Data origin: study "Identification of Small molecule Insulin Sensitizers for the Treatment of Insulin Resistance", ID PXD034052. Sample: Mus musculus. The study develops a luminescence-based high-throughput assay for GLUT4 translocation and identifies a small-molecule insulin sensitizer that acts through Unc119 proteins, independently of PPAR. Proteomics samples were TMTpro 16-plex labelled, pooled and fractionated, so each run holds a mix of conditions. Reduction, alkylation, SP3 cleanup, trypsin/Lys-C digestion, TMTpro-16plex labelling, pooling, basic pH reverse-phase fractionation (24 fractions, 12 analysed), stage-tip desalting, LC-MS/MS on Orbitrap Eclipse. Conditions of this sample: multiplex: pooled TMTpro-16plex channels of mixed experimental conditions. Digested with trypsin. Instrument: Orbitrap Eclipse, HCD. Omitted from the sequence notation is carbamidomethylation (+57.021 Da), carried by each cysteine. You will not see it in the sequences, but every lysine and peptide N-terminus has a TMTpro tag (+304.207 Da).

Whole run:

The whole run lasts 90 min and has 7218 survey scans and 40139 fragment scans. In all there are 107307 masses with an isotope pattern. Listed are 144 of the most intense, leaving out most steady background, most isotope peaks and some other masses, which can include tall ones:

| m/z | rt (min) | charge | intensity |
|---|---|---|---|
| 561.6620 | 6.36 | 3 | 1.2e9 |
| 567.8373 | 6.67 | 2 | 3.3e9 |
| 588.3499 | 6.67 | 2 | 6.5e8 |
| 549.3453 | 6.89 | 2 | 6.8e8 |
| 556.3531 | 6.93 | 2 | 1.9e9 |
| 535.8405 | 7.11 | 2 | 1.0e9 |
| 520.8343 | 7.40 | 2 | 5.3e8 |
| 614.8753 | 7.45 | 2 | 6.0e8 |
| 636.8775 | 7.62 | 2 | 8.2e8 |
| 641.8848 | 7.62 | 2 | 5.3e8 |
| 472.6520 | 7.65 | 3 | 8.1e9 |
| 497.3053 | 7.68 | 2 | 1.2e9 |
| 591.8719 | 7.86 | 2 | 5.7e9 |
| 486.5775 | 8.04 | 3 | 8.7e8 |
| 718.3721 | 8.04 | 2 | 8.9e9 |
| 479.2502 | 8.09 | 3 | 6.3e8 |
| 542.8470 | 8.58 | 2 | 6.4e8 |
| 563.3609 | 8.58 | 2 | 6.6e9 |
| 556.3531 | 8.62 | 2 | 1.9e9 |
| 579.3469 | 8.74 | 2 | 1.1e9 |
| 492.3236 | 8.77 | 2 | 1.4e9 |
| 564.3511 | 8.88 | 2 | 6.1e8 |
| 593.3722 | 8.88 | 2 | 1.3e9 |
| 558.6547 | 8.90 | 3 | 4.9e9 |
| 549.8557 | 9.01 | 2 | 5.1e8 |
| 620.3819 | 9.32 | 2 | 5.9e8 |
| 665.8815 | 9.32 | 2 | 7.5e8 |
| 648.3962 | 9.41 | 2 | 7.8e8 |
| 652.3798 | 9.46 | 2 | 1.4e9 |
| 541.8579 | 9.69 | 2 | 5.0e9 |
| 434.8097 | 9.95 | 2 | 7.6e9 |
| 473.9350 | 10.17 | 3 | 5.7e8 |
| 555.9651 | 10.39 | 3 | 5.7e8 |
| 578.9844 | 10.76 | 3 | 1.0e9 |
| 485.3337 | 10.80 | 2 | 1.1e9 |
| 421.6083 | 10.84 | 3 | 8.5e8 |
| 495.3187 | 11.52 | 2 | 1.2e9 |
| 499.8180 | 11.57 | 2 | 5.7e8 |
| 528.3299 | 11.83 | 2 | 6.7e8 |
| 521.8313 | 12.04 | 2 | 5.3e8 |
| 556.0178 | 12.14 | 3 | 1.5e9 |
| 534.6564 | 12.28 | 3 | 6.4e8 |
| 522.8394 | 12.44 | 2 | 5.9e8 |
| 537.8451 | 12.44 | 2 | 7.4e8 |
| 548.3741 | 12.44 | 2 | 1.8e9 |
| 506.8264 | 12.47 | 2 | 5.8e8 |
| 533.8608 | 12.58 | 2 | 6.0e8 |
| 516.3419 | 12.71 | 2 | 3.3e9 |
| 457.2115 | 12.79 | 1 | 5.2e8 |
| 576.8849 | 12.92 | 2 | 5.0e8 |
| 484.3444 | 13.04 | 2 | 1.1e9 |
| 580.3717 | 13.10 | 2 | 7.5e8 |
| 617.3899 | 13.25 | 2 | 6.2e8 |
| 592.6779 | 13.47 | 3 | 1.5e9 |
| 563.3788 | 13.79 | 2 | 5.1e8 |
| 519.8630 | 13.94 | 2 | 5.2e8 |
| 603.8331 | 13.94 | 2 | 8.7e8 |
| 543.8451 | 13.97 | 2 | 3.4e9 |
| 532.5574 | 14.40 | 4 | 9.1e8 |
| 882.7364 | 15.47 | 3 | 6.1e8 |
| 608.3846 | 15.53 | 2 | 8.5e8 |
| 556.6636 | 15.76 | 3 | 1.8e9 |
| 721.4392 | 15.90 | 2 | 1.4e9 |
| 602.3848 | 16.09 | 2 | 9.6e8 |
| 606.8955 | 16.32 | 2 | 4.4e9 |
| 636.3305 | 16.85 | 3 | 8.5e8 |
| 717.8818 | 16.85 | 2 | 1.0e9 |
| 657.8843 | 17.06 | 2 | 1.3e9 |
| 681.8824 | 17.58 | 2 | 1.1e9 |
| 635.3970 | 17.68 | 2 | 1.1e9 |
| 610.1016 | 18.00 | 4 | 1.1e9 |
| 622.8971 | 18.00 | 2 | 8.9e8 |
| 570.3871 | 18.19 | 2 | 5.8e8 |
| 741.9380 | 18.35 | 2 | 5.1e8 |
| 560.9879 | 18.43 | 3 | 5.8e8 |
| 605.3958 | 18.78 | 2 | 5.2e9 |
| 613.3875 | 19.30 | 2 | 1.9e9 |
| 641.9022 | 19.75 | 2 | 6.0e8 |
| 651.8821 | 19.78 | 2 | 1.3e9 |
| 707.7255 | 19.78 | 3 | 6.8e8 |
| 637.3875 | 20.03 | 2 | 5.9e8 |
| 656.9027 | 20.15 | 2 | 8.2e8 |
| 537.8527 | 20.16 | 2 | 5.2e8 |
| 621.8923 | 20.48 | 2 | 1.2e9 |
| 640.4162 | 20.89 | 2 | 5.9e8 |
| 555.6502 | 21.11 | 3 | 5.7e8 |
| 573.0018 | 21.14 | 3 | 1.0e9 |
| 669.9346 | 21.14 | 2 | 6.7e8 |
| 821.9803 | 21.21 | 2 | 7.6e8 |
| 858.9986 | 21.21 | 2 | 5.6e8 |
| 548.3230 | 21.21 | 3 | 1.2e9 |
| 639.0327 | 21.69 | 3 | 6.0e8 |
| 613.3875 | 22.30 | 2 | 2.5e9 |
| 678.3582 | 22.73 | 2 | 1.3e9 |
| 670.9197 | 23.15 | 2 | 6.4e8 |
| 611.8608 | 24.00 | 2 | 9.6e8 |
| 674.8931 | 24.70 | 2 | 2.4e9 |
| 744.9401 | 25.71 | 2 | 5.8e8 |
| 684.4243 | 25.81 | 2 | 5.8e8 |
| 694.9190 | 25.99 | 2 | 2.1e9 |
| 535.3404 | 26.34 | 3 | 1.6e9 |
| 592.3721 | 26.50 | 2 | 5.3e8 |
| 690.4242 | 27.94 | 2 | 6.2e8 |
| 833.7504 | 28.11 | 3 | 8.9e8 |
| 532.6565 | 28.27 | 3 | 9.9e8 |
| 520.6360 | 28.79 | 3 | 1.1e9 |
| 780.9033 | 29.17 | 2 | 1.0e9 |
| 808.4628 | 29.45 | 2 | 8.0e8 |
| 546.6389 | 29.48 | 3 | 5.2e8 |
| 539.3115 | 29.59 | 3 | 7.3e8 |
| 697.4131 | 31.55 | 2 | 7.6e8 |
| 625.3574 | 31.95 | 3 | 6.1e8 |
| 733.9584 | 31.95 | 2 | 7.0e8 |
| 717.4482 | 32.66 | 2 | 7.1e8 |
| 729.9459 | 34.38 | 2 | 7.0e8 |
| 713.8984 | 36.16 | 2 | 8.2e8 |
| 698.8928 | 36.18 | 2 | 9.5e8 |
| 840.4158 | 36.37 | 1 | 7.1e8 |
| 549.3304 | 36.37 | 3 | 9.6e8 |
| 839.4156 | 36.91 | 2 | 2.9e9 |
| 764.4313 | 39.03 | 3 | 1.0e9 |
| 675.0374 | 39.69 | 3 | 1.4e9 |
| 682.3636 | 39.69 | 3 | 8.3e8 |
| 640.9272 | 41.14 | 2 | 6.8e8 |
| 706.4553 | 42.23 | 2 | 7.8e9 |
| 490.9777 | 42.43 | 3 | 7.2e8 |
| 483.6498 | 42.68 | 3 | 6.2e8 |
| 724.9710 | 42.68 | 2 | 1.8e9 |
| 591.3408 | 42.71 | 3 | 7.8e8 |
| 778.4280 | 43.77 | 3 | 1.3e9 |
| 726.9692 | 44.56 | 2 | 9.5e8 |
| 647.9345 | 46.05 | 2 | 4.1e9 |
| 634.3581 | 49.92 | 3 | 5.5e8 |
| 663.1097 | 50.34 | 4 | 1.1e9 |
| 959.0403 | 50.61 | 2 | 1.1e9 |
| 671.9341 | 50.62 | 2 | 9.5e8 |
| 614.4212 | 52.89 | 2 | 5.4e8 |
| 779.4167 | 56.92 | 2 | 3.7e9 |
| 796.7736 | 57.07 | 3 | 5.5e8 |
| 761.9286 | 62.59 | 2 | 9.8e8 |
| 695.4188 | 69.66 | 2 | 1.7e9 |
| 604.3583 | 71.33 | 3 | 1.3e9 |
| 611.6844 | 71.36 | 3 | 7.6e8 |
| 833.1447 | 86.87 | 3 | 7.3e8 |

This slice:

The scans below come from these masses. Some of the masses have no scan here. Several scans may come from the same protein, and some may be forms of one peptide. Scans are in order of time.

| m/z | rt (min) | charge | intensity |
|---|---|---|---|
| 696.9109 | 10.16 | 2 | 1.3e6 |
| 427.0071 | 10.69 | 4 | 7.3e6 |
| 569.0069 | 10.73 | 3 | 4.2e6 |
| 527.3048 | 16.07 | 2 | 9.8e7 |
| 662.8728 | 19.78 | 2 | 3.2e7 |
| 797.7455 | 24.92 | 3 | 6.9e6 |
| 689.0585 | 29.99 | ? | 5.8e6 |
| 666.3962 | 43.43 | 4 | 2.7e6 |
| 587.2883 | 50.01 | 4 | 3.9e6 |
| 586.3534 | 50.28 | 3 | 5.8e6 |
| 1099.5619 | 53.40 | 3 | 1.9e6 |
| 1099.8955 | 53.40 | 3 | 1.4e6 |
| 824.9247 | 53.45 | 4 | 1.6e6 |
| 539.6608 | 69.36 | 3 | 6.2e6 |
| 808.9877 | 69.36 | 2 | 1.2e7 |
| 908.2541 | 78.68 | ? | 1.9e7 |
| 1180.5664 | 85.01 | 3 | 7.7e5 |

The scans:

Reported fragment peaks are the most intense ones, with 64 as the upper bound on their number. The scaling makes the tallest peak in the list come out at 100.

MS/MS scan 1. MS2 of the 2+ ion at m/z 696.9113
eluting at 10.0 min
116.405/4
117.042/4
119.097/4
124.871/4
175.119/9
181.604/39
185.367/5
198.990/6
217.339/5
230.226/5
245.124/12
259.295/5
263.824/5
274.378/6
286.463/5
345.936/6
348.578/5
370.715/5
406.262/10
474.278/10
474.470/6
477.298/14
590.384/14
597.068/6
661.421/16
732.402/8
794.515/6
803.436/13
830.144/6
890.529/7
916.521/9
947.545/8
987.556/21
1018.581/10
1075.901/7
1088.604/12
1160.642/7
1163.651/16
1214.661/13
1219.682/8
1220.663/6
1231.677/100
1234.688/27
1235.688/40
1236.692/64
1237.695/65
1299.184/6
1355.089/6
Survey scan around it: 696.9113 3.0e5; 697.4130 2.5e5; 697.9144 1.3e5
Fragment assignments: 987.556: y10; 661.421: b4; 477.298: b2; 590.384: b3; 803.436: y8; 245.124: y2-17; 406.262: b1; 1018.581: b8; 175.119: y1; 916.521: y9; 732.402: y7; 947.545: b7; 890.529: b6
Proposed peptides:
#1 TAIATQGAISR 99%

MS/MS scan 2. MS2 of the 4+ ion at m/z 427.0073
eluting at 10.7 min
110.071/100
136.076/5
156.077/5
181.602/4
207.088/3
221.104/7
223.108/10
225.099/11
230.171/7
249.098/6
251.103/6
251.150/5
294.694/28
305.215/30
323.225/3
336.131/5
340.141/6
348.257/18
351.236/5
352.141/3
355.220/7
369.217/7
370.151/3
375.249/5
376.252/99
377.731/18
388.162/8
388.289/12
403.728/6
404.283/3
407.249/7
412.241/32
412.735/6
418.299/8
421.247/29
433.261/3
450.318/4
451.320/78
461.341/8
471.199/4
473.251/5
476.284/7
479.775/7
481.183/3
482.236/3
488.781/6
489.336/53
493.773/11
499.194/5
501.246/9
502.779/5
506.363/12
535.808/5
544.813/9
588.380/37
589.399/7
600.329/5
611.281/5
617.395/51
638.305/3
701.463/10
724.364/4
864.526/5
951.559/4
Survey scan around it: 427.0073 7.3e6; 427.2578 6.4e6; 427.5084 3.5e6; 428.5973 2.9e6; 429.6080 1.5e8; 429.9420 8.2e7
Fragment assignments: 110.071: immonium H; 376.252: b1; 451.320: y1; 489.336: b2; 617.395: b3; 588.380: y2; 412.241: b5-18^2; 305.215: whole tag; 421.247: b5^2; 294.694: y2^2; 348.257: a1; 377.731: b4^2; 225.099: HS internal; 493.773: b6-18^2; 701.463: y3; 223.108: SY-28 internal; 544.813: y6^2; 501.246: HSYL internal; 461.341: a2; 388.162: HSY internal; 476.284: y5^2; 589.399: a3; 369.217: b4-17^2; 251.103: SY internal; 412.735: b5-17^2; 351.236: y3^2; 502.779: b6^2; 864.526: y4; 136.076: immonium Y; 600.329: y7-17^2; 251.150: LH internal; 535.808: y6-18^2; 951.559: y5; 370.151: HSY-18 internal; 207.088: HS-18 internal
Proposed peptides:
#1 ALQHSYLHK 99%

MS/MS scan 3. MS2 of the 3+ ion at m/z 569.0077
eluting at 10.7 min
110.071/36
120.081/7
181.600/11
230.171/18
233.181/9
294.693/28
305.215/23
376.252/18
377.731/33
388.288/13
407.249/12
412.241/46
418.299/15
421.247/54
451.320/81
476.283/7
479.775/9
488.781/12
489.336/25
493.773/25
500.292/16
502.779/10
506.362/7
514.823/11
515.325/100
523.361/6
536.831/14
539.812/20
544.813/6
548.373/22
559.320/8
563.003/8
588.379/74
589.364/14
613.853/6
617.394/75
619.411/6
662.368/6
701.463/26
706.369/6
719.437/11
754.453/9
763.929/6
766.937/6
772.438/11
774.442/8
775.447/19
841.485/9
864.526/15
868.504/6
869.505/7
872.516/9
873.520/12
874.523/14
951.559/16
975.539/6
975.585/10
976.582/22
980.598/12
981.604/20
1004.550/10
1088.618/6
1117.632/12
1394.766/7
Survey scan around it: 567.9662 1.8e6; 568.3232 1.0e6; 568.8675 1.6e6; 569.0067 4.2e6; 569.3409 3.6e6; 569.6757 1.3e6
The same neutral mass as scan 2, in a different charge state and at about the same time. Recurring here: scan 2's y1, y2, y2^2, y3, y4, y5, y5^2 and y6^2.
Fragment assignments: 451.320: y1; 617.394: b3; 588.379: y2; 421.247: b5^2; 412.241: b5-18^2; 110.071: immonium H; 377.731: b4^2; 294.693: y2^2; 701.463: y3; 489.336: b2; 493.773: b6-18^2; 305.215: whole tag; 376.252: b1; 951.559: y5; 864.526: y4; 1117.632: b7; 502.779: b6^2; 1004.550: b6; 754.453: b4; 841.485: b5; 559.320: b7^2; 563.003: parent-18^3; 476.283: y5^2; 1088.618: y6; 544.813: y6^2
Proposed peptides:
#1 ALQHSYLHK 99%

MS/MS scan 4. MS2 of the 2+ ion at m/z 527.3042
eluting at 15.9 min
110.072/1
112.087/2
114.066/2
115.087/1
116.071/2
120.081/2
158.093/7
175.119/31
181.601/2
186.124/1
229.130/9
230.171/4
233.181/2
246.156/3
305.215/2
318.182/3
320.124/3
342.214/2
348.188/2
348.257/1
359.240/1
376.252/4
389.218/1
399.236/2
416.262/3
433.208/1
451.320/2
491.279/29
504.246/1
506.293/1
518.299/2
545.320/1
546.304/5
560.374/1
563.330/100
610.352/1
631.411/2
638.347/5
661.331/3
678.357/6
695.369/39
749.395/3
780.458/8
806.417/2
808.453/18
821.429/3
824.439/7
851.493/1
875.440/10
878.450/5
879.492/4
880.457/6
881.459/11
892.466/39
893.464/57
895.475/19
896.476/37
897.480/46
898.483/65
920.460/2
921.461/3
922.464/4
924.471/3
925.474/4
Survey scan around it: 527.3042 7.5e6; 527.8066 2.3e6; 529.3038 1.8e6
Fragment assignments: 563.330: y5; 695.369: b4; 175.119: y1; 491.279: b2; 808.453: b5; 229.130: y2-17; 780.458: a5; 158.093: y1-17; 678.357: y6; 546.304: y5-17; 638.347: b3; 376.252: b1; 879.492: b6; 416.262: y4; 246.156: y2; 320.124: DFG internal; 661.331: y6-17; 318.182: FGL internal; 120.081: immonium F; 305.215: whole tag; 342.214: y3-17; 518.299: parent-18^2; 399.236: y4-17; 112.087: immonium R-17; 610.352: a3; 348.257: a1; 433.208: DFGL internal; 389.218: FGLA internal; 359.240: y3; 851.493: a6
Proposed peptides:
#1 ADFGLAR 99%

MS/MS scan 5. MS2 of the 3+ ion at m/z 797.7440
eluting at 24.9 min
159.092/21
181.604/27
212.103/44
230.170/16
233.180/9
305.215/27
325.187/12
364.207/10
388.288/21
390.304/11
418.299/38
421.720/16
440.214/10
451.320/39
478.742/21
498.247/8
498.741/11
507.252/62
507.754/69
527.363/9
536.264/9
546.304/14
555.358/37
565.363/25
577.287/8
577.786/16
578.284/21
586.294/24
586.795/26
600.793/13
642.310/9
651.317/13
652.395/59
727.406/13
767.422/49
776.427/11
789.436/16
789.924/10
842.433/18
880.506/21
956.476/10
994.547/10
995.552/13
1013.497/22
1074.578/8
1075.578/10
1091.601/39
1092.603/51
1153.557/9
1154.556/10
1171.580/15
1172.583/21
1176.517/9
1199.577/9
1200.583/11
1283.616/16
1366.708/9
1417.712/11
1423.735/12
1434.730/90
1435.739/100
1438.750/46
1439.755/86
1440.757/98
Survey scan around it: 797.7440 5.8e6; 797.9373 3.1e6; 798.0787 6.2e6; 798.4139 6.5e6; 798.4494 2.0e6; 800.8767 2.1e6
Fragment assignments: 1435.739: y10; 507.754: b7^2 iso1; 507.252: b7^2; 652.395: y3; 1092.603: y7 iso1; 767.422: y4; 212.103: PN internal; 1091.601: y7; 451.320: y1; 418.299: b1; 555.358: b2; 305.215: whole tag; 565.363: y2; 1013.497: b7; 159.092: immonium W; 1172.583: a8 iso1; 880.506: y5; 478.742: b6^2; 842.433: b5; 421.720: b5^2; 1171.580: a8; 546.304: y7^2; 727.406: b4; 325.187: PNL internal; 390.304: a1; 1200.583: b8 iso1; 498.741: b7-17^2; 956.476: b6; 440.214: PNLD internal; 364.207: b4^2; 1075.578: y7-17 iso1; 994.547: y6; 1199.577: b8; 527.363: a2; 1074.578: y7-17; 498.247: b7-18^2
Proposed peptides:
#1 LHGDDNGWTPNLDSNK 99%

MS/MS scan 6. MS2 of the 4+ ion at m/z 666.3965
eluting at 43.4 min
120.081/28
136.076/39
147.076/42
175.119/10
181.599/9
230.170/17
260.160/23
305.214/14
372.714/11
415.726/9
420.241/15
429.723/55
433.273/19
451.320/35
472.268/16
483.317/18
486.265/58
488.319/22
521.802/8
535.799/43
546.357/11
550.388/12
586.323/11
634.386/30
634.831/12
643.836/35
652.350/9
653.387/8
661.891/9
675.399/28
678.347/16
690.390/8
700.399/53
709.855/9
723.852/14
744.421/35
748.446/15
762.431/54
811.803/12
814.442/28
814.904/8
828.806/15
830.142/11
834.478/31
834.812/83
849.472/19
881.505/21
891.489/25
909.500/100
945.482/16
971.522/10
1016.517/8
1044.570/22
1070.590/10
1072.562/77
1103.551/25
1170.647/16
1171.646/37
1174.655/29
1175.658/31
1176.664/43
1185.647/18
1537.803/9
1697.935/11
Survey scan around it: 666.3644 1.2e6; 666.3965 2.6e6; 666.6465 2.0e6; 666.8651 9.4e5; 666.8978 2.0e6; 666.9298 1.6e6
Fragment assignments: 451.320: y1; 849.472: y13^2; 483.317: b3^2; 420.241: b1; 748.446: y15^3; 305.214: whole tag; 550.388: y2; 1697.935: y13; 661.891: parent-18^4
Proposed peptides:
#1 DLKPENILVTSNGTVK and a sodium ion in place of a proton (+21.982 Da), position not fixed by the fragments 35%

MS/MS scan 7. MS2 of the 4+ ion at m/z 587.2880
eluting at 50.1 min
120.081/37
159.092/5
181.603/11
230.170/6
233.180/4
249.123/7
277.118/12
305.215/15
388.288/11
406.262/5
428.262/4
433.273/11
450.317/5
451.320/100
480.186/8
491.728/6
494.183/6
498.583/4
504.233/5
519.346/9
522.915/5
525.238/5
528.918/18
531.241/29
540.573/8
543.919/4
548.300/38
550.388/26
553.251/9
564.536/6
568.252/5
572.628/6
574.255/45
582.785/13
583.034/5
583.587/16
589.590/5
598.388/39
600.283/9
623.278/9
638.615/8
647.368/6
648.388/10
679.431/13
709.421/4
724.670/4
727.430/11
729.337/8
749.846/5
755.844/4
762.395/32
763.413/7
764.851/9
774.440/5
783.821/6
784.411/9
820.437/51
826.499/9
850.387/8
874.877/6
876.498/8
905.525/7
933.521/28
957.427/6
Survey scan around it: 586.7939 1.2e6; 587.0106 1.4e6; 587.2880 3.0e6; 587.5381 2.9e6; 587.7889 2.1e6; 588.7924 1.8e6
Fragment assignments: no ion series assigned
Proposed peptides: no peptide assigned

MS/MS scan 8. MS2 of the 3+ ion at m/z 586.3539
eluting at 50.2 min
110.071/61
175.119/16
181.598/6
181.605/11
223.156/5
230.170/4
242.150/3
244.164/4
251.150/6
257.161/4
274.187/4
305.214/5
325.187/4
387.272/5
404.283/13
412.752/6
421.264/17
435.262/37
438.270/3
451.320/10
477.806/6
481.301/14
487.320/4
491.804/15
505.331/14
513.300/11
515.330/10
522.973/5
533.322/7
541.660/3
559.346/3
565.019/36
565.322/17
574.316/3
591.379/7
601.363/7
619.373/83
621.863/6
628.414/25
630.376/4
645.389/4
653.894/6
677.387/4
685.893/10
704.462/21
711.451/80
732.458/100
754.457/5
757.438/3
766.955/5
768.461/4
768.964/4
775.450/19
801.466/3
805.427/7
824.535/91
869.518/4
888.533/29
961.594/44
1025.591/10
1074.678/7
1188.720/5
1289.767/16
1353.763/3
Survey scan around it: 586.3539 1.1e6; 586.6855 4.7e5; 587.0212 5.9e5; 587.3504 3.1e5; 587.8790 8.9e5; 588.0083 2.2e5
Fragment assignments: 732.458: b4; 824.535: y7-64; 619.373: b3; 711.451: y6-64; 110.071: immonium H; 961.594: y8-64; 435.262: b5^2; 565.019: parent-64^3; 888.533: y7; 628.414: y5; 704.462: a4; 775.450: y6; 565.322: b7^2; 1289.767: y11-64; 175.119: y1; 491.804: b6^2; 481.301: y8-64^2; 505.331: b2; 404.283: b1; 513.300: y8^2; 515.330: y4; 1025.591: y8; 685.893: b9^2; 591.379: a3; 1074.678: y9-64; 601.363: b3-18; 251.150: LH internal; 621.863: b8^2; 1188.720: y10-64; 223.156: LH-28 internal; 305.214: whole tag; 387.272: y3; 274.187: y2; 677.387: y11^2; 645.389: y11-64^2; 257.161: y2-17; 869.518: b5; 487.320: b2-18; 242.150: LQ internal; 1353.763: y11
Proposed peptides:
#1 VTNLHLM[Oxidation]LQLVR 99%

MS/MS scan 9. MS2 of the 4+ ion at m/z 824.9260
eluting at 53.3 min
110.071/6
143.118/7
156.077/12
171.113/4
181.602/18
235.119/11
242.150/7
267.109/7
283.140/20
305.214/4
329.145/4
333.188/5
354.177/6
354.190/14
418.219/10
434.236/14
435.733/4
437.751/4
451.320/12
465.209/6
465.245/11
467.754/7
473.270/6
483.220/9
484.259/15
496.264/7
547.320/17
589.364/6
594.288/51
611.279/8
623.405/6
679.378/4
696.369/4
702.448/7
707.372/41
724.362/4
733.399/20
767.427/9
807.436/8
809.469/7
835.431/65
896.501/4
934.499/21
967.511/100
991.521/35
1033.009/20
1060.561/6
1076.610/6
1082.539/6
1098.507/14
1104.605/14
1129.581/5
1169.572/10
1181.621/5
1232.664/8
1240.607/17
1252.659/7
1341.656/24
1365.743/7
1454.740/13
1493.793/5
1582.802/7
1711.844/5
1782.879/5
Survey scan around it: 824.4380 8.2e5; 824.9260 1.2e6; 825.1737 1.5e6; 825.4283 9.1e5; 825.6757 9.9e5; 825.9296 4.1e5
Fragment assignments: 967.511: y8; 835.431: b4; 594.288: b2; 707.372: b3; 991.521: b6; 1341.656: y12; 934.499: b5; 733.399: y6; 283.140: QPG internal; 1033.009: y19^2; 547.320: y5; 1240.607: y11; 484.259: y8^2; 1104.605: b7; 434.236: y4; 1454.740: y13; 465.245: b1; 235.119: PH internal; 1169.572: y10; 483.220: PGQAE internal; 1232.664: b8; 807.436: a4; 611.279: PGQAEQ internal; 143.118: GL-28 internal; 242.150: LQ internal; 1582.802: y14; 110.071: immonium H; 1076.610: a7; 1082.539: y9; 354.177: PGQA internal; 333.188: y3; 1782.879: y16; 1711.844: y15; 435.733: y7^2; 329.145: QAE internal; 679.378: a3; 305.214: whole tag; 171.113: GL internal
Proposed peptides:
#1 CELQVGLQPGQAEQLTASDPHWLTTGR 99%

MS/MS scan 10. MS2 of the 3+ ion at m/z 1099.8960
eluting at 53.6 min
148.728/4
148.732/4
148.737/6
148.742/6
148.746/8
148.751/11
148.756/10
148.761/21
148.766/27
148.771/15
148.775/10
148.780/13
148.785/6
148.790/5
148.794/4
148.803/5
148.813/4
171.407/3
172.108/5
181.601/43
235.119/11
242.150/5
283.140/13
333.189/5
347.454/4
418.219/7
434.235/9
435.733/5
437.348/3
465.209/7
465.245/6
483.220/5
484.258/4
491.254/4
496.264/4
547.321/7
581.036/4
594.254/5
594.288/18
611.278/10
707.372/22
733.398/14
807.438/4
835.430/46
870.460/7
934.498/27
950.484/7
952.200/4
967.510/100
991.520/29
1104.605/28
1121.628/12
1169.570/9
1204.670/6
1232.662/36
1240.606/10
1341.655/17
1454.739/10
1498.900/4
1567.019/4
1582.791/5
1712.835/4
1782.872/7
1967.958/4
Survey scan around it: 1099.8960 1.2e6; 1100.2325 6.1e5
Fragment assignments: 967.510: y8; 835.430: b4; 1232.662: b8; 991.520: b6; 1104.605: b7; 934.498: b5; 707.372: b3; 594.288: b2; 1341.655: y12; 733.398: y6; 283.140: QPG internal; 235.119: PH internal; 1454.739: y13; 1240.606: y11; 611.278: PGQAEQ internal; 434.235: y4; 1169.570: y10; 950.484: y8-17; 870.460: y7; 1782.872: y16; 547.321: y5; 465.245: b1; 1204.670: a8; 333.189: y3; 435.733: y7^2; 483.220: PGQAE internal; 242.150: LQ internal; 1582.791: y14; 807.438: a4; 484.258: y8^2; 1967.958: y18
Proposed peptides:
#1 CELQVGLQPGQAEQLTASDPHWLTTGR at M+1 99%

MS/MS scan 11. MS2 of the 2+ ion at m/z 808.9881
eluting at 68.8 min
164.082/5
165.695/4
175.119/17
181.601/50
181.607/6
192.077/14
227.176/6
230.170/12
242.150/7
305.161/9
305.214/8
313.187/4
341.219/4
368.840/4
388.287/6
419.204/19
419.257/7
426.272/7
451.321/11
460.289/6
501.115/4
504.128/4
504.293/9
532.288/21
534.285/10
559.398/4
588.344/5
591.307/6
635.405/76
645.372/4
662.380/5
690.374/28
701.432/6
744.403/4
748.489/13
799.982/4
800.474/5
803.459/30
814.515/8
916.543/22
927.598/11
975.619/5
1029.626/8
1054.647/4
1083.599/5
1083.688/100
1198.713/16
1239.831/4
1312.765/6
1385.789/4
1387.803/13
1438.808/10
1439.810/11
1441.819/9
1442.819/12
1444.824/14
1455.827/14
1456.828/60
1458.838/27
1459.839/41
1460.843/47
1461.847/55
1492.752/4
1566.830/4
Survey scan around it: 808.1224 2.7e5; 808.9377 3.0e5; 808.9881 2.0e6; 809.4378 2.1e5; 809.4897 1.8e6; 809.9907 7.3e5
Fragment assignments: 1083.688: y10; 803.459: b5; 690.374: b4; 916.543: b6; 175.119: y1; 1198.713: y11; 927.598: y8; 534.285: b2; 814.515: y7; 305.214: whole tag; 1029.626: b7; 419.257: b1; 426.272: LLQA internal; 701.432: y6; 591.307: b3; 460.289: y4; 800.474: parent-17^2; 662.380: a4; 588.344: y5; 313.187: LQA internal; 799.982: parent-18^2
Proposed peptides:
#1 NDGVLLLQALTR 99%

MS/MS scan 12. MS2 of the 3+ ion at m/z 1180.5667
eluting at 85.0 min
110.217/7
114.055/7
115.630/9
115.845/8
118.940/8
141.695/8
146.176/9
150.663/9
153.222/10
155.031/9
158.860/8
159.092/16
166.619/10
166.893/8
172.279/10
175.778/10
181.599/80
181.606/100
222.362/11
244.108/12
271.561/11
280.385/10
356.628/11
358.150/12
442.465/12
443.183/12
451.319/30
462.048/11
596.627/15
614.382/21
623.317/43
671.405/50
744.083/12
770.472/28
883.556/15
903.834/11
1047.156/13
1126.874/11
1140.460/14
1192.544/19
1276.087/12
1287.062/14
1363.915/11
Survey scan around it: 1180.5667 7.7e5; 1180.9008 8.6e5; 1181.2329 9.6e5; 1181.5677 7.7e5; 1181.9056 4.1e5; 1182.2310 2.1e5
Fragment assignments: no ion series assigned
Proposed peptides: unknown

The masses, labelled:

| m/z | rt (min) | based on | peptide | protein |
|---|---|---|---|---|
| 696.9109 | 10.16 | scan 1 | TAIATQGAISR | Nrp2 |
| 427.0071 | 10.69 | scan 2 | ALQHSYLHK | Cdk4 |
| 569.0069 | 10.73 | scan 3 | ALQHSYLHK | Cdk4 |
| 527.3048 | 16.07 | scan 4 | ADFGLAR | Cdk4 (or a close relative) |
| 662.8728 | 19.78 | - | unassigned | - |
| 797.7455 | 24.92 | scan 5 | LHGDDNGWTPNLDSNK | Nrp2 |
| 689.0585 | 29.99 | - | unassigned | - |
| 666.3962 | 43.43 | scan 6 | DLKPENILVTSNGTVK and a sodium ion in place of a proton (+21.982 Da), position not fixed by the fragments (only a guess) | Cdk4, if the peptide is right |
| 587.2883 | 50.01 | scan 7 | unassigned | - |
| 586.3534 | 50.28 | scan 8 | VTNLHLM[Oxidation]LQLVR | Uso1 |
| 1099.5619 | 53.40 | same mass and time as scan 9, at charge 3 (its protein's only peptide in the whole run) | CELQVGLQPGQAEQLTASDPHWLTTGR | Armt1 (rests on one peptide) |
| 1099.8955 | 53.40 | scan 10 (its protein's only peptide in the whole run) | CELQVGLQPGQAEQLTASDPHWLTTGR at M+1 | Armt1 (rests on one peptide) |
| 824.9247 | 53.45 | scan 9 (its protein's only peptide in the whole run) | CELQVGLQPGQAEQLTASDPHWLTTGR | Armt1 (rests on one peptide) |
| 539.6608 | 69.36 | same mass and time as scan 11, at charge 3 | NDGVLLLQALTR | Uso1 |
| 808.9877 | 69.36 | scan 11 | NDGVLLLQALTR | Uso1 |
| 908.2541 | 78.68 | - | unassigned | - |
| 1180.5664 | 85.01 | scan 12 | unassigned | - |

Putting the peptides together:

- Scans 1 and 5: 2 peptides of Neuropilin-2 (Nrp2, O35375). These scans cover residues 311-326 and 340-350 of its 931 residues.
- Scans 2, 3 and 4: 2 peptides of Cyclin-dependent kinase 4 (Cdk4, P30285). These scans cover residues 157-163 and 289-297 of its 303 residues. 1 of the peptides could also come from a close relative. Scan 6 may belong here too.
- Scans 8 and 11: 2 peptides of General vesicular transport factor p115 (Uso1, Q9Z1Z0). These scans cover residues 184-195 and 277-288 of its 959 residues.